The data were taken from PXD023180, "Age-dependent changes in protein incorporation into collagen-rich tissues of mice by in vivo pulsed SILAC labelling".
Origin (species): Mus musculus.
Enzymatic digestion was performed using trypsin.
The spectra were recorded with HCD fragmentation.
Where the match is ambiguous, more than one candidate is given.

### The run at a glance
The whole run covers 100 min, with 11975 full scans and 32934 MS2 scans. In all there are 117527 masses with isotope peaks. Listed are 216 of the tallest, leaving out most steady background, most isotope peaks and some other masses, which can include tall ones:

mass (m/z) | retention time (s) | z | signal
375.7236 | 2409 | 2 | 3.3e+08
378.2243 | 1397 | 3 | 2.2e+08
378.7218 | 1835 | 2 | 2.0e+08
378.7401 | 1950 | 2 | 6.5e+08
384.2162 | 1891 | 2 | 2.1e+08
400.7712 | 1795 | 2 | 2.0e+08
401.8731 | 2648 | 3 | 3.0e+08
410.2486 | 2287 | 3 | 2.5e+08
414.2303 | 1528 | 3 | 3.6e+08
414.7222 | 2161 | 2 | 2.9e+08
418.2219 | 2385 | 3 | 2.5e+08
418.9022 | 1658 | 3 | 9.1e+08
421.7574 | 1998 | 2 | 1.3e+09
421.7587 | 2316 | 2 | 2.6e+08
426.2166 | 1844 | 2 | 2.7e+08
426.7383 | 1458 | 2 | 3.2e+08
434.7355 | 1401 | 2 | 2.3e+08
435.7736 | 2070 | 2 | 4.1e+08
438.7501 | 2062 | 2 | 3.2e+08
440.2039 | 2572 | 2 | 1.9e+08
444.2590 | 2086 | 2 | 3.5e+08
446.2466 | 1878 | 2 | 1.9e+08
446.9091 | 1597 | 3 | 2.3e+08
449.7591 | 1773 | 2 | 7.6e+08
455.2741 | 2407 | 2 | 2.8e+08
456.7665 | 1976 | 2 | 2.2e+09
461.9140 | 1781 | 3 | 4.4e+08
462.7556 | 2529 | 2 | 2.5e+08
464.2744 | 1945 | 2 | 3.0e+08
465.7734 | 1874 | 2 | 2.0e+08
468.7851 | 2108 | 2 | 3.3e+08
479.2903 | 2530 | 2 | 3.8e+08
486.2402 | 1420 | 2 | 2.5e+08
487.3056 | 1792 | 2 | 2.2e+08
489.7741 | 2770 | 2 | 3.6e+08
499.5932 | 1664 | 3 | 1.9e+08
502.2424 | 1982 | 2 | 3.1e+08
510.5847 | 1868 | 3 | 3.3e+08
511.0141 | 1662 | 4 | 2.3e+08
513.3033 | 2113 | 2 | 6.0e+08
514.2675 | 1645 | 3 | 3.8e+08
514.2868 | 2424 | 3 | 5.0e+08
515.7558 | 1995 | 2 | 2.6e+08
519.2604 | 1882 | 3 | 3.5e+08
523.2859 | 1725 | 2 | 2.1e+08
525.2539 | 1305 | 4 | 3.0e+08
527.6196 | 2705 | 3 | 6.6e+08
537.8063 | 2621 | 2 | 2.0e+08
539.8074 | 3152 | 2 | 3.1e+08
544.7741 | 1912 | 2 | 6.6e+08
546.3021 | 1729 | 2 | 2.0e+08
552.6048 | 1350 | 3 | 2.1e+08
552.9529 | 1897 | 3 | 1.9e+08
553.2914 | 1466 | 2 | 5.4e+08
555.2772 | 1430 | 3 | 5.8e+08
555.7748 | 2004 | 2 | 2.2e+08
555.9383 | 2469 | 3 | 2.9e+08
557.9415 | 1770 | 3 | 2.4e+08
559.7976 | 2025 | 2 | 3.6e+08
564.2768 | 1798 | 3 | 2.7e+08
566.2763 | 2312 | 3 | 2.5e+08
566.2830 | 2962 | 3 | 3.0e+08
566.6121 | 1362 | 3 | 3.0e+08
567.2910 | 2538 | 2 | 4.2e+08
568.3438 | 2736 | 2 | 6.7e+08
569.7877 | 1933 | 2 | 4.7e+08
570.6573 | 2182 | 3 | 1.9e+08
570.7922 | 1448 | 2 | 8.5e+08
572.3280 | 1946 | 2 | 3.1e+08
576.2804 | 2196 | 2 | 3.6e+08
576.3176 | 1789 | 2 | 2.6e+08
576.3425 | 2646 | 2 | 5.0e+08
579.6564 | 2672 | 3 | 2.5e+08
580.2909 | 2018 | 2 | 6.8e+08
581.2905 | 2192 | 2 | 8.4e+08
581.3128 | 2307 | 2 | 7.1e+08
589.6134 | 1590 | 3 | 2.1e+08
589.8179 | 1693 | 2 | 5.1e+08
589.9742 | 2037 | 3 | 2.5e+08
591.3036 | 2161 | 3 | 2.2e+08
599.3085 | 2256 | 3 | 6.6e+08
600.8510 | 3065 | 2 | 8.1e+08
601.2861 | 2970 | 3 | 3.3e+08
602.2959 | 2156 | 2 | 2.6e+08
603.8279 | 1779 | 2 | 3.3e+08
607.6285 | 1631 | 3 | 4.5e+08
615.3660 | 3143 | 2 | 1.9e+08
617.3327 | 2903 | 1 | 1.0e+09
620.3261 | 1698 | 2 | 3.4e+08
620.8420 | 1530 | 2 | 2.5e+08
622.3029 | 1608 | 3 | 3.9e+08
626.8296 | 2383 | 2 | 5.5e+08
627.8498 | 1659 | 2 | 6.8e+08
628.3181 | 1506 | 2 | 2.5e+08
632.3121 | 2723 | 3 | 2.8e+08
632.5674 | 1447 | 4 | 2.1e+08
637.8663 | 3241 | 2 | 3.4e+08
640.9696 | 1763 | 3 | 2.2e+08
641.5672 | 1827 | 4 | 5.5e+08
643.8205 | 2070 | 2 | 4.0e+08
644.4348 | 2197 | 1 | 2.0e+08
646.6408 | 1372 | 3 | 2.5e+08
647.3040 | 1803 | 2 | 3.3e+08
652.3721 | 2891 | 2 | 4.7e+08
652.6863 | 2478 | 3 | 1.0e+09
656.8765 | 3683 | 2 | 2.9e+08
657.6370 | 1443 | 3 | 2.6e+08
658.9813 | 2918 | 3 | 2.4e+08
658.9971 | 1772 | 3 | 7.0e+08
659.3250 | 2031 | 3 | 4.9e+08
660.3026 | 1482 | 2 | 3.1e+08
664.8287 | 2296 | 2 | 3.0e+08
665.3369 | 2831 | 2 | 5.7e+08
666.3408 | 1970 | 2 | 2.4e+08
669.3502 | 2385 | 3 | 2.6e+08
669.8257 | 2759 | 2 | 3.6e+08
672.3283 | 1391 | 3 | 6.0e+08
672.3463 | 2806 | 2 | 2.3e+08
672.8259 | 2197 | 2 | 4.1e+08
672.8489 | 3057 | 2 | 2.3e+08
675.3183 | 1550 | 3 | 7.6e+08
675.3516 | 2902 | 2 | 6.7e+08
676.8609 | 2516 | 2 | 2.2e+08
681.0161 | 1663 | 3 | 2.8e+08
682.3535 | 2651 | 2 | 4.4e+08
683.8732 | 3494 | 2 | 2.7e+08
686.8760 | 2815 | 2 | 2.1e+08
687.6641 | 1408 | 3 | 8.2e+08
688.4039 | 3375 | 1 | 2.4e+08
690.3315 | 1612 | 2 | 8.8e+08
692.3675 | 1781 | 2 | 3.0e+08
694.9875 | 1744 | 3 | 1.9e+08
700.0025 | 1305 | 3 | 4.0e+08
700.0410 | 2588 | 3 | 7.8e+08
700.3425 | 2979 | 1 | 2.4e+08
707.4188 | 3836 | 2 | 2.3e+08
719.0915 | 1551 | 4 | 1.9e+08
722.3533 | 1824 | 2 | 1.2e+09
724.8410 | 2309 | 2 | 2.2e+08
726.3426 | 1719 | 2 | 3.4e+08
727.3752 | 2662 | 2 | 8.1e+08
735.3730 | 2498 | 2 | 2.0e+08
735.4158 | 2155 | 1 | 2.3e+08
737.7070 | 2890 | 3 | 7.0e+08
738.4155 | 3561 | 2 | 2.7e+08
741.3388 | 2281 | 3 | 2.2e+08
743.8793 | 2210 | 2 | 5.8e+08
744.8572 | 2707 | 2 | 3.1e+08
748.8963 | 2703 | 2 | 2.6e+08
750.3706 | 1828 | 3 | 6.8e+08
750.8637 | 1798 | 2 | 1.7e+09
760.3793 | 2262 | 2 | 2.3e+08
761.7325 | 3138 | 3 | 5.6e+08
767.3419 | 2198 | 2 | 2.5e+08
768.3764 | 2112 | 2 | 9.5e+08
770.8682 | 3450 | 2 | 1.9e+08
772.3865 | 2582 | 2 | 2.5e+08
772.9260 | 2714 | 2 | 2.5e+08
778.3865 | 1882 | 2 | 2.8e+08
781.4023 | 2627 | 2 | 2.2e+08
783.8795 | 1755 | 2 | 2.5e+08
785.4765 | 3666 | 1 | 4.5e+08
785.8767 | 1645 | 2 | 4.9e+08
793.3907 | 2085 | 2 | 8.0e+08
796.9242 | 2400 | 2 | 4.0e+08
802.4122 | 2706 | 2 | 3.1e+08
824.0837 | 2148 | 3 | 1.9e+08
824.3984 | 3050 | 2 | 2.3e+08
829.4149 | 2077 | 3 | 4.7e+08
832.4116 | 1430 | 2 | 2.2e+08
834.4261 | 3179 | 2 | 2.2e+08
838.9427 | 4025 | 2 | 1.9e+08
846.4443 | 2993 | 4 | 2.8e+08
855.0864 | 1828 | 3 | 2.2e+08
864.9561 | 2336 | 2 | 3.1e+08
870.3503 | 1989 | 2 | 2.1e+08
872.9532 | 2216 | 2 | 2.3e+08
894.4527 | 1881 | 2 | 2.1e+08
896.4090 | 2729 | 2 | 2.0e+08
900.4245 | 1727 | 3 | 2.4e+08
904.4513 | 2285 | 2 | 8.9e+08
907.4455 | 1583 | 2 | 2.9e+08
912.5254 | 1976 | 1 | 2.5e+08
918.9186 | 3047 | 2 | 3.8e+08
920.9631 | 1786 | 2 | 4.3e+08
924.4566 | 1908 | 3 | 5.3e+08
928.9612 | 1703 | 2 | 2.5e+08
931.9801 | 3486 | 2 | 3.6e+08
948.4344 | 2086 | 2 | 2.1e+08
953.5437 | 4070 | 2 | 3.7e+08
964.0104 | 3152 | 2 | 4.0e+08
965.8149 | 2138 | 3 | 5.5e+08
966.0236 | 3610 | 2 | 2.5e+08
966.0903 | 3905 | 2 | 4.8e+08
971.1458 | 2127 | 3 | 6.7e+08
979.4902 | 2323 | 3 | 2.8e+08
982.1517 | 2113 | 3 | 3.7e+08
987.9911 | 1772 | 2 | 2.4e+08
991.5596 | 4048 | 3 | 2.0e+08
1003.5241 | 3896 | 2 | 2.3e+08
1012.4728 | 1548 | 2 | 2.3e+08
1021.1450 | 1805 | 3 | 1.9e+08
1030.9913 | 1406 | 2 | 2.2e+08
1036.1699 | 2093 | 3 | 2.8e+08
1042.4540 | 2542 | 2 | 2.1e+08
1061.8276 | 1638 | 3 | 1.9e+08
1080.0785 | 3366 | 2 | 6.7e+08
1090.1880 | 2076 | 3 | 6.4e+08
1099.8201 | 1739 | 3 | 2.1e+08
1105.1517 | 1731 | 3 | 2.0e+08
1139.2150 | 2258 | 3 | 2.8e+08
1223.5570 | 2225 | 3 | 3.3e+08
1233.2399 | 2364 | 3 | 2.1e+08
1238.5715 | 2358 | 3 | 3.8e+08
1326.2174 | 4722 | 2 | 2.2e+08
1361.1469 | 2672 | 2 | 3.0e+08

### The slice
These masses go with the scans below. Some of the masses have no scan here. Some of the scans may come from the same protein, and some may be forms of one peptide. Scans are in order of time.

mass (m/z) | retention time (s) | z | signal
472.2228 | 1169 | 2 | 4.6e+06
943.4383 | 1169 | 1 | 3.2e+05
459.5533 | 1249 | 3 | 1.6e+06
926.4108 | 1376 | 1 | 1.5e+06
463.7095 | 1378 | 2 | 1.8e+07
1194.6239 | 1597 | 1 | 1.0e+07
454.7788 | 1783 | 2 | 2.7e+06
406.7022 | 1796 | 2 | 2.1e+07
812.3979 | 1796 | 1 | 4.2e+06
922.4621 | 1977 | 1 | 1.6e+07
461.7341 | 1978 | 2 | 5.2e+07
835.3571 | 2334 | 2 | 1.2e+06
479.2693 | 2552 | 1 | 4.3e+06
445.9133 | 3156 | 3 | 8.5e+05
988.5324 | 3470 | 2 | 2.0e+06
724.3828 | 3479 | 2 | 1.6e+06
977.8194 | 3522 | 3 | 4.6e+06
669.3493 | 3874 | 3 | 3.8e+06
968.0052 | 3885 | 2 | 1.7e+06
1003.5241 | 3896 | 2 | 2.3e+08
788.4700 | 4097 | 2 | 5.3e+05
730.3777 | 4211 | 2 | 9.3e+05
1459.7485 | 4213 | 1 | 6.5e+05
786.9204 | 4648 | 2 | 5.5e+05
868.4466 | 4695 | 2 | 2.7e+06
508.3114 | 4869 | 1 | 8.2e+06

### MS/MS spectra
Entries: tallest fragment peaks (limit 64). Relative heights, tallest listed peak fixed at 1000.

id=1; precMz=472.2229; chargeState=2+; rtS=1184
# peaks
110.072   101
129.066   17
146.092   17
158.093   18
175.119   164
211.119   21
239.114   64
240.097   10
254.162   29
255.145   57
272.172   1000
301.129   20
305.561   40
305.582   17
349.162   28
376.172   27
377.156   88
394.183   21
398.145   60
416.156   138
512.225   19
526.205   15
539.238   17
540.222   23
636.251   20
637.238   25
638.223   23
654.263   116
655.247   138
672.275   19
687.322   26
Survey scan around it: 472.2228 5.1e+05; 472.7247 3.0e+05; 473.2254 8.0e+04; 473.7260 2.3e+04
Assignment: QQHYDPR
Probability: 95%
Explained peaks: 110.072 Imm-H, 158.093 y1-NH3, 175.119 y1, 239.114 b2-H2O, 240.097 b2-NH3, 254.162 y2-H2O, 255.145 y2-NH3, 272.172 y2, 301.129 internal HY, 376.172 b3-H2O, 377.156 b3-NH3, 394.183 b3, 416.156 internal HYD, 539.238 b4-H2O, 540.222 b4-NH3, 654.263 b5-H2O, 655.247 b5-NH3, 672.275 b5, 687.322 y5

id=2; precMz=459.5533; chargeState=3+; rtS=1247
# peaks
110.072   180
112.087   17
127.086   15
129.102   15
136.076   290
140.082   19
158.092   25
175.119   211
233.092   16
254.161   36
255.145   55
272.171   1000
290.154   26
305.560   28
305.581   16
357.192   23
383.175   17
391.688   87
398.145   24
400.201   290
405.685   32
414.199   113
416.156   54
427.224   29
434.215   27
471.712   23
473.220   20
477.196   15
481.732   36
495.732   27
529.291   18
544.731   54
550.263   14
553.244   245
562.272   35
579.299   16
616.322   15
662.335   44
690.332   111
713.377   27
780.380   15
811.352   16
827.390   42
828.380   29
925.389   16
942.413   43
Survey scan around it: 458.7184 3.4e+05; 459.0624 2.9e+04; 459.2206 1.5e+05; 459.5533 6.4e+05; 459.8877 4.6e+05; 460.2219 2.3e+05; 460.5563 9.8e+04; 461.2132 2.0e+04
Relative to scan 1, this peptide measures about 433.21 Da heavier. Recurring here: scan 1's y1 and y2. Moved by the same mass: that scan's b3 to 827.390 (b6 here).
Assignment: YNRQQHYDPR
Probability: 99%
Explained peaks: 110.072 Imm-H, 112.087 Imm-R-NH3, 136.076 Imm-Y, 158.092 y1-NH3, 175.119 y1, 254.161 y2-H2O, 255.145 y2-NH3, 272.171 y2, 405.685 b6-NH3++, 414.199 b6++, 416.156 internal HYD, 434.215 b3, 495.732 b7++, 544.731 b8-NH3++, 550.263 y4, 553.244 b8++, 562.272 b4, 662.335 a5, 690.332 b5, 827.390 b6

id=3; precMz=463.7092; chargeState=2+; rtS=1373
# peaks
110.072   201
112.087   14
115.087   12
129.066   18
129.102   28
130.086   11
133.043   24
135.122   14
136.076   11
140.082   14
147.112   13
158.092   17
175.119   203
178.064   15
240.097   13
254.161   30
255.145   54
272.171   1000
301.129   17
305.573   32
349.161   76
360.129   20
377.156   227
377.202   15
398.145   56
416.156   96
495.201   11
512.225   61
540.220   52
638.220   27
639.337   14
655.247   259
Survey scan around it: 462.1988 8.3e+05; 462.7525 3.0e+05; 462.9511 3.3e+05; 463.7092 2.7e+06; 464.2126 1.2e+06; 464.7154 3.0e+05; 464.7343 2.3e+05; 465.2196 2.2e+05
Against scan 1, this peptide measures about 17.03 Da lighter. Recurring here: that scan's y1 and y2. Shifted by that mass: scan 1's b3 to 377.156, b5 to 655.247.
Assignment: [Gln->pyro-Glu]-QQHYDPR
Probability: 99%
Explained peaks: 110.072 Imm-H, 112.087 Imm-R-NH3, 136.076 Imm-Y, 158.092 y1-NH3, 175.119 y1, 240.097 b2, 254.161 y2-H2O, 255.145 y2-NH3, 272.171 y2, 301.129 internal HY, 349.161 a3, 360.129 b3-NH3, 377.156 b3, 416.156 internal HYD, 512.225 a4, 540.220 b4, 638.220 b5-NH3, 655.247 b5

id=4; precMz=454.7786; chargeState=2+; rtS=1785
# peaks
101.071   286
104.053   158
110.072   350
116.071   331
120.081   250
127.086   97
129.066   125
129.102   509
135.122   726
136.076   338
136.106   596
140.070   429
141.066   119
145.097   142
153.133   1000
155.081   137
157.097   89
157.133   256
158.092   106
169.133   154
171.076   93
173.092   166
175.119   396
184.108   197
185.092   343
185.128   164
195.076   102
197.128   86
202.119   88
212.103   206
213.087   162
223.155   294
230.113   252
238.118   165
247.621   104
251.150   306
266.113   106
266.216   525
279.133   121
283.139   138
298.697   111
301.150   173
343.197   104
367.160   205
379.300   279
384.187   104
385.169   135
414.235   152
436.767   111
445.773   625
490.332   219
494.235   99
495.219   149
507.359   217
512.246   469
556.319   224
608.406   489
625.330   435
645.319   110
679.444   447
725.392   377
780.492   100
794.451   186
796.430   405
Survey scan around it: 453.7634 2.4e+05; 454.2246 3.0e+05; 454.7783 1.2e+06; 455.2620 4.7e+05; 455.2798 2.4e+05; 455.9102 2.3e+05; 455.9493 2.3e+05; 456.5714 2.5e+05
Assignment: QTATQLLK[Label:13C(6)]
Probability: 99%
Explained peaks: 101.071 a1, 135.122 y1-H2O, 136.106 y1-NH3, 145.097 internal TA-CO, 153.133 y1, 155.081 internal TA-H2O, 173.092 internal TA, 202.119 a2, 212.103 b2-H2O, 213.087 b2-NH3, 230.113 b2, 266.216 y2, 283.139 b3-H2O, 301.150 b3, 343.197 internal TQL, 379.300 y3, 384.187 b4-H2O, 385.169 b4-NH3, 414.235 internal ATQL, 445.773 precursor-H2O++, 490.332 y4-NH3, 507.359 y4, 512.246 b5-H2O, 608.406 y5, 625.330 b6-H2O, 679.444 y6, 780.492 y7

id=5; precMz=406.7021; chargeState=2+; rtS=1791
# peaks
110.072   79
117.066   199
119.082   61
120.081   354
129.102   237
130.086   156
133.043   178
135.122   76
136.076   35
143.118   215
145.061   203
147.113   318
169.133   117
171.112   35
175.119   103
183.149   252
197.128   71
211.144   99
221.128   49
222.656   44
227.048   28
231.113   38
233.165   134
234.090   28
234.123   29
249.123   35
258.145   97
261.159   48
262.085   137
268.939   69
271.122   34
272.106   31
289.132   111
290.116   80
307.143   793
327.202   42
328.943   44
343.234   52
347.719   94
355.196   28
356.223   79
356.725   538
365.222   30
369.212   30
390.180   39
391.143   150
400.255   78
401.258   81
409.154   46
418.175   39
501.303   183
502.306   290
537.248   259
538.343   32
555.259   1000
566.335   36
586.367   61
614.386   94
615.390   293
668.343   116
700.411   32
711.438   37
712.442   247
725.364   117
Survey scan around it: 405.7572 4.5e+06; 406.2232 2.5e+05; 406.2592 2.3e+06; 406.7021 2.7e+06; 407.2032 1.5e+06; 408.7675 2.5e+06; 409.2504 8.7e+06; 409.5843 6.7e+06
Assignment: SGIFTC[Carbamidomethyl]K
Probability: 85%
Alternative assignments: something unlisted, probability 15%
Explained peaks: 117.066 a2, 120.081 Imm-F, 129.102 y1-H2O, 130.086 y1-NH3, 133.043 Imm-C(cam), 143.118 internal GI-CO, 145.061 b2, 147.113 y1, 171.112 internal GI, 221.128 internal FT-CO, 231.113 internal FT-H2O, 233.165 internal IF-CO, 234.090 internal TC[Carbamidomethyl]-CO, 249.123 internal FT, 258.145 b3, 261.159 internal IF, 262.085 internal TC[Carbamidomethyl], 289.132 y2-H2O, 290.116 y2-NH3, 307.143 y2, 390.180 y3-H2O, 391.143 internal FTC[Carbamidomethyl]-H2O, 409.154 internal FTC[Carbamidomethyl], 537.248 y4-H2O, 555.259 y4, 668.343 y5, 725.364 y6
Probably mixed in: VPLTGPVK/2 at m/z 405.76, with 197.128 b2, 343.234 y3, 400.255 y4, 501.303 y5, 614.386 y6, 711.438 y7

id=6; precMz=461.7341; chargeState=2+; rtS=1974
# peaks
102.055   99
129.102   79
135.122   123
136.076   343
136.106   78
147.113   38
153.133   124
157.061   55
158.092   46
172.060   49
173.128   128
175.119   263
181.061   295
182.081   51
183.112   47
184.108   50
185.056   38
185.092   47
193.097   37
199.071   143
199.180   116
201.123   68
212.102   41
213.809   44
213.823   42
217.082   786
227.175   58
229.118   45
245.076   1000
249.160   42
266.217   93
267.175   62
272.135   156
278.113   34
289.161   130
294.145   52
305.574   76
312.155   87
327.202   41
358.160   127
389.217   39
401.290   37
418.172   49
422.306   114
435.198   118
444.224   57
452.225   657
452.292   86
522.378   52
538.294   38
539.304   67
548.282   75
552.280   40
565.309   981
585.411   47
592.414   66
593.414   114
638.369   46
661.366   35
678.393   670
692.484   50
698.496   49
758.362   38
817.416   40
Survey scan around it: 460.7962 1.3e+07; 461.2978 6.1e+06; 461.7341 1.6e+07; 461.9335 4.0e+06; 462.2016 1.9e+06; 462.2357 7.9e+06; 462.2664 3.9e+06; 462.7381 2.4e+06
Assignment: DEILYNR
Probability: 99%
Explained peaks: 102.055 Imm-E, 136.076 Imm-Y, 158.092 y1-NH3, 175.119 y1, 199.180 internal IL-CO, 217.082 a2, 227.175 internal IL, 245.076 b2, 272.135 y2-NH3, 278.113 internal YN, 289.161 y2, 358.160 b3, 435.198 y3-NH3, 452.225 y3, 548.282 y4-NH3, 565.309 y4, 661.366 y5-NH3, 678.393 y5

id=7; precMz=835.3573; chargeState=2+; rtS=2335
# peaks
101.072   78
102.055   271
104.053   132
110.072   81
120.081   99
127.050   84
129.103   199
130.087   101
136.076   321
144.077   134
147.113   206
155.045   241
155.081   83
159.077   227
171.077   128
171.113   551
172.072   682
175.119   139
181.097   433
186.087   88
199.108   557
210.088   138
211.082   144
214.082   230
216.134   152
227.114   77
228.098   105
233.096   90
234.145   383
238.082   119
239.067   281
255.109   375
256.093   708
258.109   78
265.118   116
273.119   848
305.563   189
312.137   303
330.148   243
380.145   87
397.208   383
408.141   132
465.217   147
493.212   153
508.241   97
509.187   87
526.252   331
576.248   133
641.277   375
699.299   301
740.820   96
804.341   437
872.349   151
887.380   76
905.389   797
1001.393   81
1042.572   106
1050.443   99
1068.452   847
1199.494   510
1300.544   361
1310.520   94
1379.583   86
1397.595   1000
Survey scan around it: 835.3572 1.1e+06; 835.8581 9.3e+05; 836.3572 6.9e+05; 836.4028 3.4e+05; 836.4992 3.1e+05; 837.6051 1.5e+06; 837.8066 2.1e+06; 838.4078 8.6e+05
Assignment: NGTPTMYTYDEYSK
Probability: 99%
Explained peaks: 102.055 Imm-E, 104.053 Imm-M, 129.103 y1-H2O, 130.087 y1-NH3, 136.076 Imm-Y, 144.077 a2, 147.113 y1, 155.045 b2-NH3, 159.077 internal GT, 171.113 internal TP-CO, 172.072 b2, 181.097 internal TP-H2O, 199.108 internal TP, 216.134 y2-H2O, 233.096 internal TM, 234.145 y2, 255.109 b3-H2O, 256.093 b3-NH3, 265.118 internal YT, 273.119 b3, 312.137 internal PTM-H2O, 330.148 internal PTM, 380.145 internal TYD, 397.208 y3, 408.141 internal YDE, 493.212 internal PTMY, 508.241 y4-H2O, 509.187 internal TYDE, 526.252 y4, 641.277 y5, 699.299 y11++, 740.820 y12-H2O++, 804.341 y6, 887.380 y7-H2O, 905.389 y7, 1050.443 y8-H2O, 1068.452 y8, 1199.494 y9, 1300.544 y10, 1379.583 y11-H2O, 1397.595 y11

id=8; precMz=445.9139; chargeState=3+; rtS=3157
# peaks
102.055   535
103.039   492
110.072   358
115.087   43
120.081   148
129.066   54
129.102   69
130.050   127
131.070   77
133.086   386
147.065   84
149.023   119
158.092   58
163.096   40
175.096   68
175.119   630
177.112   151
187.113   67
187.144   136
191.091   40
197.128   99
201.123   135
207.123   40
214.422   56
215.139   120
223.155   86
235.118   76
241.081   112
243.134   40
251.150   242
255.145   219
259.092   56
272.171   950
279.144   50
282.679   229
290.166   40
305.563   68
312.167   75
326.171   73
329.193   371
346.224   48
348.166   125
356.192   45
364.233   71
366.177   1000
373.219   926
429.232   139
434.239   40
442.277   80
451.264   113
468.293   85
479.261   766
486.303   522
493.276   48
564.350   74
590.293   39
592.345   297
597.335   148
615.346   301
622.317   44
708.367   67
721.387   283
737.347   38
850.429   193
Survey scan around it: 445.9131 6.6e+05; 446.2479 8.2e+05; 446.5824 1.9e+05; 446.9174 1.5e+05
Assignment: DLHLLEEITPR
Probability: 99%
Explained peaks: 102.055 Imm-E, 110.072 Imm-H, 158.092 y1-NH3, 175.119 y1, 187.113 y3++, 187.144 internal IT-CO, 197.128 internal IT-H2O, 201.123 a2, 215.139 internal IT, 223.155 internal LH-CO, 241.081 internal EE-H2O, 243.134 internal LE, 251.150 internal LH, 255.145 y2-NH3, 259.092 internal EE, 272.171 y2, 348.166 b3-H2O, 356.192 y3-NH3, 364.233 internal LHL, 366.177 b3, 373.219 y3, 451.264 a4, 468.293 y4-H2O, 479.261 b4, 486.303 y4, 493.276 internal HLLE, 564.350 a5, 592.345 b5, 597.335 y5-H2O, 615.346 y5, 721.387 b6, 850.429 b7

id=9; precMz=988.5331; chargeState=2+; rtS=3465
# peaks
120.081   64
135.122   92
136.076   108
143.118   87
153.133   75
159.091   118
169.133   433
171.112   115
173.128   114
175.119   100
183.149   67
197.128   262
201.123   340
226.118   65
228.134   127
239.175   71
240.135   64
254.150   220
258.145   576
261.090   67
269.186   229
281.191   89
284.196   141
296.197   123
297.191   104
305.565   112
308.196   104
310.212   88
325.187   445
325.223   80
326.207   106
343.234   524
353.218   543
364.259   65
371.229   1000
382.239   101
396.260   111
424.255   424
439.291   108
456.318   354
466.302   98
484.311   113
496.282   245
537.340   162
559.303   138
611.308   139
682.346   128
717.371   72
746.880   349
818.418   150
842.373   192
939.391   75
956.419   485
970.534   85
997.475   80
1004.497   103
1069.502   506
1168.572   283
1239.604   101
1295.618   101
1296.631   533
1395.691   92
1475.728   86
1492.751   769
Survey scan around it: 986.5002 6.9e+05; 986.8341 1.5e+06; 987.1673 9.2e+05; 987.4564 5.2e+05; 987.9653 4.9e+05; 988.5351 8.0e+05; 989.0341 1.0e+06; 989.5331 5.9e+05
Assignment: ISLGLPVGAVINC[Carbamidomethyl]ADNTGAK[Label:13C(6)]
Probability: 99%
Explained peaks: 135.122 y1-H2O, 143.118 internal LG-CO, 153.133 y1, 169.133 internal PV-CO, 171.112 internal LG, 173.128 a2, 197.128 internal PV, 201.123 b2, 228.134 internal IN, 240.135 internal SLG-H2O, 254.150 internal PVG, 258.145 internal SLG, 281.191 y3, 284.196 internal LGL, 296.197 b3-H2O, 310.212 internal LPV, 325.187 internal PVGA, 343.234 a4, 353.218 b4-H2O, 371.229 b4, 382.239 y4, 424.255 internal PVGAV, 456.318 a5, 466.302 b5-H2O, 484.311 b5, 496.282 y5, 537.340 internal PVGAVI, 611.308 y6, 682.346 y7, 746.880 y15++, 842.373 y8, 939.391 y9-NH3, 956.419 y9, 1069.502 y10, 1168.572 y11, 1239.604 y12, 1296.631 y13, 1395.691 y14, 1475.728 y15-NH3, 1492.751 y15

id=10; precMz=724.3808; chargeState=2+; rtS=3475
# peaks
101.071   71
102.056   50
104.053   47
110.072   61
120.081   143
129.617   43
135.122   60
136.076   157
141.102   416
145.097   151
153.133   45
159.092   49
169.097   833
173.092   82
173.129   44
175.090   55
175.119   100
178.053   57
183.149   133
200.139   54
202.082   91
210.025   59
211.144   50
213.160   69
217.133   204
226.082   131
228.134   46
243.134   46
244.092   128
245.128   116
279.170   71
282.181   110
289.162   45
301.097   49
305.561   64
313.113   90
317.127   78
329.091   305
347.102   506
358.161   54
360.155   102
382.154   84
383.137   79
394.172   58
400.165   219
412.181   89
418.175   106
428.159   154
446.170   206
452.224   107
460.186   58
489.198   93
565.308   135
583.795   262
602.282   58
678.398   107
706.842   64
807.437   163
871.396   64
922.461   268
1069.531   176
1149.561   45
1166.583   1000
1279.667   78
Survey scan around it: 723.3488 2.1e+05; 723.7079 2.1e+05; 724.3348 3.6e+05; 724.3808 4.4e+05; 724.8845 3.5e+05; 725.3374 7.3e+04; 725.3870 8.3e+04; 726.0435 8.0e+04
Compared with scan 6, this peptide measures about 525.29 Da heavier. The peaks in common include scan 6's y1, y2, y3, y4 and y5.
Assignment: APIPFDEILYNR
Probability: 99%
Explained peaks: 102.056 Imm-E, 120.081 Imm-F, 136.076 Imm-Y, 141.102 a2, 169.097 b2, 175.119 y1, 183.149 internal PI-CO, 211.144 internal PI, 217.133 internal PF-CO, 243.134 internal EI, 245.128 internal PF, 282.181 b3, 289.162 y2, 358.161 internal DEI, 360.155 internal PFD, 452.224 y3, 489.198 internal PFDE, 565.308 y4, 583.795 y9++, 602.282 internal PFDEI, 678.398 y5, 807.437 y6, 922.461 y7, 1069.531 y8, 1149.561 y9-NH3, 1166.583 y9, 1279.667 y10

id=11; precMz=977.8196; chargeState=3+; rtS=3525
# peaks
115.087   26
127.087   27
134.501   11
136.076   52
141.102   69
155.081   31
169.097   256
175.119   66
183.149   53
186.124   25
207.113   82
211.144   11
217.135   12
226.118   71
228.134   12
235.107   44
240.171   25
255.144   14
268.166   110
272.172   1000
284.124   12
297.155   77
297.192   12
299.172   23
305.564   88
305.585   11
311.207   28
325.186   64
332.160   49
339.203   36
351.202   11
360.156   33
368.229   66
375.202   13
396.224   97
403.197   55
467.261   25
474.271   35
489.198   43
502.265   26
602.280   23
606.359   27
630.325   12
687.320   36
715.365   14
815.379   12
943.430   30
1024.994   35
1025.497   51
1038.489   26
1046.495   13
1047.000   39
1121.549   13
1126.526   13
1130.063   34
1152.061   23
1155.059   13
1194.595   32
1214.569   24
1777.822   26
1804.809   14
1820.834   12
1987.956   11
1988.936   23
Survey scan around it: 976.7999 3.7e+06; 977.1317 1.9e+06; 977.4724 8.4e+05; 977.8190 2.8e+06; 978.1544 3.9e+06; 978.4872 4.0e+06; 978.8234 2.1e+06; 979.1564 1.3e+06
Relative to scan 1, the neutral mass is about 1988.01 Da heavier. Recurring here: scan 1's y1, y2 and y5.
Assignment: AYPAVGAPIPFDEILYNR[Deamidated]QQHYDPR
Probability: 80%
Alternative assignments: AYPAVGAPIPFDEILYN[Deamidated]RQQHYDPR, probability 15%
Explained peaks under the best match: 136.076 Imm-Y, 141.102 internal PA-CO, 169.097 internal PA, 175.119 y1, 183.149 internal PI-CO, 207.113 a2, 211.144 internal PI, 226.118 internal GAP, 228.134 internal AVG, 235.107 b2, 255.144 y2-NH3, 268.166 internal PAV, 272.172 y2, 299.172 internal AVGA, 325.186 internal PAVG, 332.160 b3, 339.203 internal GAPI, 360.156 internal PFD, 375.202 a4, 396.224 internal PAVGA, 403.197 b4, 474.271 a5, 489.198 internal PFDE, 502.265 b5, 602.280 internal PFDEI, 630.325 b7, 687.320 y5, 715.365 internal PFDEIL, 815.379 y6, 943.430 y7, 1046.495 y16++, 1214.569 y9

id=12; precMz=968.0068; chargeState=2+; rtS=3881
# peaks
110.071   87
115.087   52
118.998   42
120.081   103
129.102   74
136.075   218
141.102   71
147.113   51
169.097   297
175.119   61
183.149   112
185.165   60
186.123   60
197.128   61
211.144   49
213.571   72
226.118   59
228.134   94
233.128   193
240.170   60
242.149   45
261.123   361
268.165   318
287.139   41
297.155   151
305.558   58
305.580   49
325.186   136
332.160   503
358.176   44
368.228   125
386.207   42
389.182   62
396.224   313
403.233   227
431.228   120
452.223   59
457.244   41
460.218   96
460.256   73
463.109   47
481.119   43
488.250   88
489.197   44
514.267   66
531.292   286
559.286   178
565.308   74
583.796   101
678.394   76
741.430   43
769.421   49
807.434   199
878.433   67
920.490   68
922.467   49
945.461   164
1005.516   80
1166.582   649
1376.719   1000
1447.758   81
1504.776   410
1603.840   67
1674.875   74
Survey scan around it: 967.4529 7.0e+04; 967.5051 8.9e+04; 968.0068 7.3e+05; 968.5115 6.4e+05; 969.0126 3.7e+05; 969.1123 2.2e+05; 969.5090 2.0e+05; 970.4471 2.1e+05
Relative to scan 10, the neutral mass is about 487.25 Da heavier. Recurring here: scan 10's y1, y3, y4, y5, y6, y7, y9 and y9++. Shifted by that mass: scan 10's b3 to 769.421 (b8 here).
Assignment: YPAVGAPIPFDEILYNR
Probability: 99%
Explained peaks: 120.081 Imm-F, 136.075 Imm-Y, 141.102 internal PA-CO, 169.097 internal PA, 175.119 y1, 183.149 internal PI-CO, 211.144 internal PI, 226.118 internal GAP, 228.134 internal AVG, 233.128 a2, 261.123 b2, 268.165 internal PAV, 325.186 internal PAVG, 332.160 b3, 396.224 internal PAVGA, 403.233 a4, 431.228 b4, 452.223 y3, 460.256 a5, 488.250 b5, 489.197 internal PFDE, 531.292 a6, 559.286 b6, 565.308 y4, 583.796 y9++, 678.394 y5, 741.430 a8, 769.421 b8, 807.434 y6, 922.467 y7, 1166.582 y9, 1376.719 y11, 1447.758 y12, 1504.776 y13, 1603.840 y14, 1674.875 y15

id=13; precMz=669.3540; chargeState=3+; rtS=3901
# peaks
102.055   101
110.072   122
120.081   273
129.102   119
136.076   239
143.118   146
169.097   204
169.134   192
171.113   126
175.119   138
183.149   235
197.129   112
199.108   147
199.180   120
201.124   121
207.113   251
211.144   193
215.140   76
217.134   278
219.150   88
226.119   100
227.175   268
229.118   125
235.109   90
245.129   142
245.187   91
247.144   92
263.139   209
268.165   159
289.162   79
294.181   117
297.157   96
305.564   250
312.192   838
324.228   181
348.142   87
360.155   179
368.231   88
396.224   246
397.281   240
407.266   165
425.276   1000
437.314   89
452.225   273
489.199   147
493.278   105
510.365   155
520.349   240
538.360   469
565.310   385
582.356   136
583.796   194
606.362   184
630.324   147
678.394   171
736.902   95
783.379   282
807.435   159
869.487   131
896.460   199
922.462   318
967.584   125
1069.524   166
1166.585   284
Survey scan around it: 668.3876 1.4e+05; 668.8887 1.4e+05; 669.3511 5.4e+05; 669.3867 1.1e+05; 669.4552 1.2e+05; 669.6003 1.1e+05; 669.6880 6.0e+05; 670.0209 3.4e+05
Relative to scan 12, the neutral mass is about 71.04 Da heavier. Shared peaks include that scan's y1, y3, y4, y5, y6, y7, y9 and y9++. Moved by the same mass: scan 12's b6 to 630.324 (b7 here).
Assignment: AYPAVGAPIPFDEILYNR
Probability: 99%
Explained peaks: 102.055 Imm-E, 120.081 Imm-F, 136.076 Imm-Y, 175.119 y1, 207.113 a2, 226.119 internal GAP, 235.109 b2, 268.165 internal PAV, 289.162 y2, 360.155 internal PFD, 396.224 internal PAVGA, 452.225 y3, 489.199 internal PFDE, 493.278 internal PAVGAP, 565.310 y4, 583.796 y9++, 630.324 b7, 678.394 y5, 807.435 y6, 922.462 y7, 1069.524 y8, 1166.585 y9

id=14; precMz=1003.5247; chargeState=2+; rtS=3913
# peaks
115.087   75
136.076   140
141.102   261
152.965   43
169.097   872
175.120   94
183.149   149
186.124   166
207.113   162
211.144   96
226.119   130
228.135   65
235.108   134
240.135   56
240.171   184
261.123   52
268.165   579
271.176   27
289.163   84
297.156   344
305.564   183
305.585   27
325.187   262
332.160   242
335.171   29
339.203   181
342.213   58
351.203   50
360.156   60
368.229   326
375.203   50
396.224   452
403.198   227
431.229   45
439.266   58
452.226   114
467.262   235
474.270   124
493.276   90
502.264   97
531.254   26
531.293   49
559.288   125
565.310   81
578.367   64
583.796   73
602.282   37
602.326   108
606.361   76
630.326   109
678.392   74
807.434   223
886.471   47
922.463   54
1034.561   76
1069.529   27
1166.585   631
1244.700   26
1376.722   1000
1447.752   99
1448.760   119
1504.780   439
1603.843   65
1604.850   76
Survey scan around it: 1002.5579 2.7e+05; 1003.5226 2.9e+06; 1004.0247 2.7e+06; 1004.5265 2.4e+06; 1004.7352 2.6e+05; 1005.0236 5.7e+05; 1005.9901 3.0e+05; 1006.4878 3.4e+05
Same neutral mass as scan 13, at another charge and at about the same time. Shared peaks include scan 13's y3, y4, y5, y6, y7, y8, y9 and y9++.
Assignment: AYPAVGAPIPFDEILYNR
Probability: 99%
Explained peaks: 136.076 Imm-Y, 141.102 internal PA-CO, 169.097 internal PA, 175.120 y1, 183.149 internal PI-CO, 207.113 a2, 211.144 internal PI, 226.119 internal GAP, 228.135 internal AVG, 235.108 b2, 261.123 internal YP, 268.165 internal PAV, 289.163 y2, 325.187 internal PAVG, 332.160 b3, 339.203 internal GAPI, 360.156 internal PFD, 375.203 a4, 396.224 internal PAVGA, 403.198 b4, 431.229 internal YPAV, 452.226 y3, 474.270 a5, 493.276 internal PAVGAP, 502.264 b5, 531.293 a6, 559.288 b6, 565.310 y4, 583.796 y9++, 602.282 internal PFDEI, 602.326 a7, 630.326 b7, 678.392 y5, 807.434 y6, 886.471 y16++, 922.463 y7, 1069.529 y8, 1166.585 y9, 1376.722 y11, 1447.752 y12, 1448.760 y12 isotope, 1504.780 y13, 1603.843 y14, 1604.850 y14 isotope

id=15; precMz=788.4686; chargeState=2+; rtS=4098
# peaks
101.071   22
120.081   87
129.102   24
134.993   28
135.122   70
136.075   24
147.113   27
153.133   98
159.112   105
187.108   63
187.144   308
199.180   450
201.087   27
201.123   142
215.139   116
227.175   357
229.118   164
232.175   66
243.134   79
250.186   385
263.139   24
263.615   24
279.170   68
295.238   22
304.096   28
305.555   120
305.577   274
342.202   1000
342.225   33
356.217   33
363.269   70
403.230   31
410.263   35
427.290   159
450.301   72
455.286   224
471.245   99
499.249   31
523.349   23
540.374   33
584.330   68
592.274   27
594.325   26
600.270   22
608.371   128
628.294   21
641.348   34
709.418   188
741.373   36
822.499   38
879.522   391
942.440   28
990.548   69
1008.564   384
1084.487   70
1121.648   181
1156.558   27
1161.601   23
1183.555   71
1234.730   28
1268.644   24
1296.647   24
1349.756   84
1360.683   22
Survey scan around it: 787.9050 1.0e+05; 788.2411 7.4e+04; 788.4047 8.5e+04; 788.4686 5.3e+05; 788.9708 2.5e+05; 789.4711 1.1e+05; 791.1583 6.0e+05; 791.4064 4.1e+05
Assignment: LLDLLEGLTGTSLPK[Label:13C(6)]
Probability: 99%
Explained peaks: 135.122 y1-H2O, 153.133 y1, 187.144 internal LT-CO, 199.180 a2, 201.123 internal SL, 215.139 internal LT, 227.175 b2, 229.118 internal LD, 232.175 y2-H2O, 243.134 internal LE, 250.186 y2, 342.202 b3, 356.217 internal LLE, 363.269 y3, 427.290 a4, 450.301 y4, 455.286 b4, 471.245 internal DLLE, 608.371 y6, 709.418 y7, 822.499 y8, 879.522 y9, 990.548 y10-H2O, 1008.564 y10, 1121.648 y11, 1234.730 y12, 1349.756 y13

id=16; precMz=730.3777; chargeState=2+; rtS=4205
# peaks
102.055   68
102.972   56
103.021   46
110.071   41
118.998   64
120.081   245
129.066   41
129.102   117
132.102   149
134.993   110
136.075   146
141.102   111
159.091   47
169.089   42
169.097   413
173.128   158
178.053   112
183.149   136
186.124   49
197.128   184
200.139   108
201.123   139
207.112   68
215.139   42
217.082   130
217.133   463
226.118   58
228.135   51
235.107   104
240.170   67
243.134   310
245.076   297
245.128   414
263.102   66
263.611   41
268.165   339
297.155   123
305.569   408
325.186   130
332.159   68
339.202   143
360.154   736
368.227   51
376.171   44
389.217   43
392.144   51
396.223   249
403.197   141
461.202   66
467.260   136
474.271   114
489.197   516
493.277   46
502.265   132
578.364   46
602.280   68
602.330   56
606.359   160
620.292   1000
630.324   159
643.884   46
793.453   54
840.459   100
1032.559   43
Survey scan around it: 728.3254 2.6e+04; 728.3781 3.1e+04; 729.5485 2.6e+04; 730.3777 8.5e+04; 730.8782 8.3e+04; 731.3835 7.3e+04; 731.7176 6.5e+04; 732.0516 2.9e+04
Relative to scan 14, the neutral mass is about 546.29 Da lighter. Shared peaks include scan 14's b2, b3, b4, b5 and b7. Shifted by that mass: that scan's y5 to 132.102 (y1 here), y7 to 376.171 (y3 here), y9 to 620.292 (y5 here).
Assignment: AYPAVGAPIPFDEI
Probability: 99%
Explained peaks: 102.055 Imm-E, 120.081 Imm-F, 132.102 y1, 136.075 Imm-Y, 207.112 a2, 226.118 internal GAP, 228.135 internal AVG, 235.107 b2, 243.134 y2-H2O, 268.165 internal PAV, 325.186 internal PAVG, 332.159 b3, 339.202 internal GAPI, 360.154 internal PFD, 376.171 y3, 392.144 internal FDE, 396.223 internal PAVGA, 403.197 b4, 474.271 a5, 489.197 internal PFDE, 493.277 internal PAVGAP, 502.265 b5, 602.280 y5-H2O, 602.330 a7, 620.292 y5, 630.324 b7, 840.459 b9

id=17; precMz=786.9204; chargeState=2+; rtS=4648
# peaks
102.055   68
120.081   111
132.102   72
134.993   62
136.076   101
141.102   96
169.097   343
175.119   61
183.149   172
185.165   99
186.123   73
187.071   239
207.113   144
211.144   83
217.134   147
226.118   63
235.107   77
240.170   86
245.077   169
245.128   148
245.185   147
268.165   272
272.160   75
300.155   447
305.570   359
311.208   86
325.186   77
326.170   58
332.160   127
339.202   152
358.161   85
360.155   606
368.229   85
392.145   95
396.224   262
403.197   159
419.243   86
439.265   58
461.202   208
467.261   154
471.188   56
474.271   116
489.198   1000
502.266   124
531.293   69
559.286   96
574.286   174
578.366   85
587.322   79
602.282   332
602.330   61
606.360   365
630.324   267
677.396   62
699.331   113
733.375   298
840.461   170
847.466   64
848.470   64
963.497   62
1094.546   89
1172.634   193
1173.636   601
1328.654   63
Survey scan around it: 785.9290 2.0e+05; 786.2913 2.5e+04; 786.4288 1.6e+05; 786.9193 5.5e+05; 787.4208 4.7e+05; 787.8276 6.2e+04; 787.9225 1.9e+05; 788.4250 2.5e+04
Relative to scan 16, this peptide measures about 113.09 Da heavier. Shared peaks include scan 16's b2, b3, b4, b5, b7, b9 and y1. Shifted by that mass: that scan's y5 to 733.375 (y6 here).
Assignment: AYPAVGAPIPFDEIL
Probability: 99%
Explained peaks: 102.055 Imm-E, 120.081 Imm-F, 132.102 y1, 136.076 Imm-Y, 207.113 a2, 235.107 b2, 245.185 y2, 332.160 b3, 403.197 b4, 474.271 a5, 502.266 b5, 531.293 a6, 559.286 b6, 602.330 a7, 630.324 b7, 733.375 y6, 840.461 b9, 1328.654 b13

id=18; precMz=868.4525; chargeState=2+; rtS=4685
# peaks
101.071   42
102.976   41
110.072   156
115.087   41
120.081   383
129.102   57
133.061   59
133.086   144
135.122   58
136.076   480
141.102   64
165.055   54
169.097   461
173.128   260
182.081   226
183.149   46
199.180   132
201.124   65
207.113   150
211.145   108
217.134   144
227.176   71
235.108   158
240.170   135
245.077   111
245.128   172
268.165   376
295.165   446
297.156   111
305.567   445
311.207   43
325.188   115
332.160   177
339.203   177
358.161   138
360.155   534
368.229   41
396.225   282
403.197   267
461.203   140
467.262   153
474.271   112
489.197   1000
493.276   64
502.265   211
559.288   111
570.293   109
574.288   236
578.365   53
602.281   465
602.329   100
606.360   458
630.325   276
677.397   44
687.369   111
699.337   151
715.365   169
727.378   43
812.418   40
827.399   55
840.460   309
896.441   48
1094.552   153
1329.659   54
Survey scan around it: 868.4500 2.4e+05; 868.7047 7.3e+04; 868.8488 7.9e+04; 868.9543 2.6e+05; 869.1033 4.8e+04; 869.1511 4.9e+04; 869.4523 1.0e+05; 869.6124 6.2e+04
Relative to scan 17, the neutral mass is about 163.06 Da heavier. Shared peaks include that scan's b2, b3, b4, b5, b6, b7 and b9. Moved by the same mass: that scan's y1 to 295.165 (y2 here), y6 to 896.441 (y7 here).
Assignment: AYPAVGAPIPFDEILY
Probability: 99%
Explained peaks: 120.081 Imm-F, 136.076 Imm-Y, 182.081 y1, 207.113 a2, 235.108 b2, 268.165 internal PAV, 295.165 y2, 325.188 internal PAVG, 332.160 b3, 339.203 internal GAPI, 358.161 internal DEI, 360.155 internal PFD, 396.225 internal PAVGA, 403.197 b4, 474.271 a5, 489.197 internal PFDE, 493.276 internal PAVGAP, 502.265 b5, 559.288 b6, 570.293 internal PIPFD, 602.281 internal PFDEI, 602.329 a7, 630.325 b7, 699.337 internal PIPFDE, 715.365 internal PFDEIL, 727.378 b8, 840.460 b9, 896.441 y7

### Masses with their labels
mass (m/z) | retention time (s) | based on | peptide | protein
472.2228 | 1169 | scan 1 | QQHYDPR | Col10a1
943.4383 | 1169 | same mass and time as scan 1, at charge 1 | QQHYDPR | Col10a1
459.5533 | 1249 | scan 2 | YNRQQHYDPR | Col10a1
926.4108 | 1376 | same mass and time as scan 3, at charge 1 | [Gln->pyro-Glu]-QQHYDPR | Col10a1
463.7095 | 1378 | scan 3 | [Gln->pyro-Glu]-QQHYDPR | Col10a1
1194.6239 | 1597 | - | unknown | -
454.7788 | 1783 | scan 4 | QTATQLLK[Label:13C(6)] | Rpl7a
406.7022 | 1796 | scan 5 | SGIFTC[Carbamidomethyl]K | Col10a1
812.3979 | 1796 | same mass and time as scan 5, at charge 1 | SGIFTC[Carbamidomethyl]K | Col10a1
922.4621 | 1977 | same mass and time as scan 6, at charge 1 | DEILYNR | Col10a1
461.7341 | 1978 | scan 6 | DEILYNR | Col10a1
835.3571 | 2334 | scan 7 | NGTPTMYTYDEYSK | Col10a1
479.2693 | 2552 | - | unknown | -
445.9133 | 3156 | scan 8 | DLHLLEEITPR | Utrn
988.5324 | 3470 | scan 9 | ISLGLPVGAVINC[Carbamidomethyl]ADNTGAK[Label:13C(6)] | Rpl23
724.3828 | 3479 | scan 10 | APIPFDEILYNR | Col10a1
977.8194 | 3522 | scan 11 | AYPAVGAPIPFDEILYNR[Deamidated]QQHYDPR (site uncertain) | Col10a1
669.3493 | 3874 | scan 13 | AYPAVGAPIPFDEILYNR | Col10a1
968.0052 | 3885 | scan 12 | YPAVGAPIPFDEILYNR | Col10a1
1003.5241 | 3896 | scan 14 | AYPAVGAPIPFDEILYNR | Col10a1
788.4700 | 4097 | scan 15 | LLDLLEGLTGTSLPK[Label:13C(6)] | Utrn
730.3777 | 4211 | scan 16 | AYPAVGAPIPFDEI | Col10a1
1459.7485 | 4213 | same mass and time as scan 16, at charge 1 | AYPAVGAPIPFDEI | Col10a1
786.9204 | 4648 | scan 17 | AYPAVGAPIPFDEIL | Col10a1
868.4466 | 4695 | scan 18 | AYPAVGAPIPFDEILY | Col10a1
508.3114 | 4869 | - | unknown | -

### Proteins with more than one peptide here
- Scans 1, 2, 3, 5, 6, 7, 10, 11, 12, 13, 14, 16, 17 and 18: 12 peptides of Collagen alpha-1(X) chain (Col10a1, Q05306). These scans cover residues 561-592 and 617-630 of its 680 residues.
- Scans 8 and 15: 2 peptides of Utrophin (Utrn, E9Q6R7). These scans cover residues 66-80 and 1007-1017 of its 3430 residues.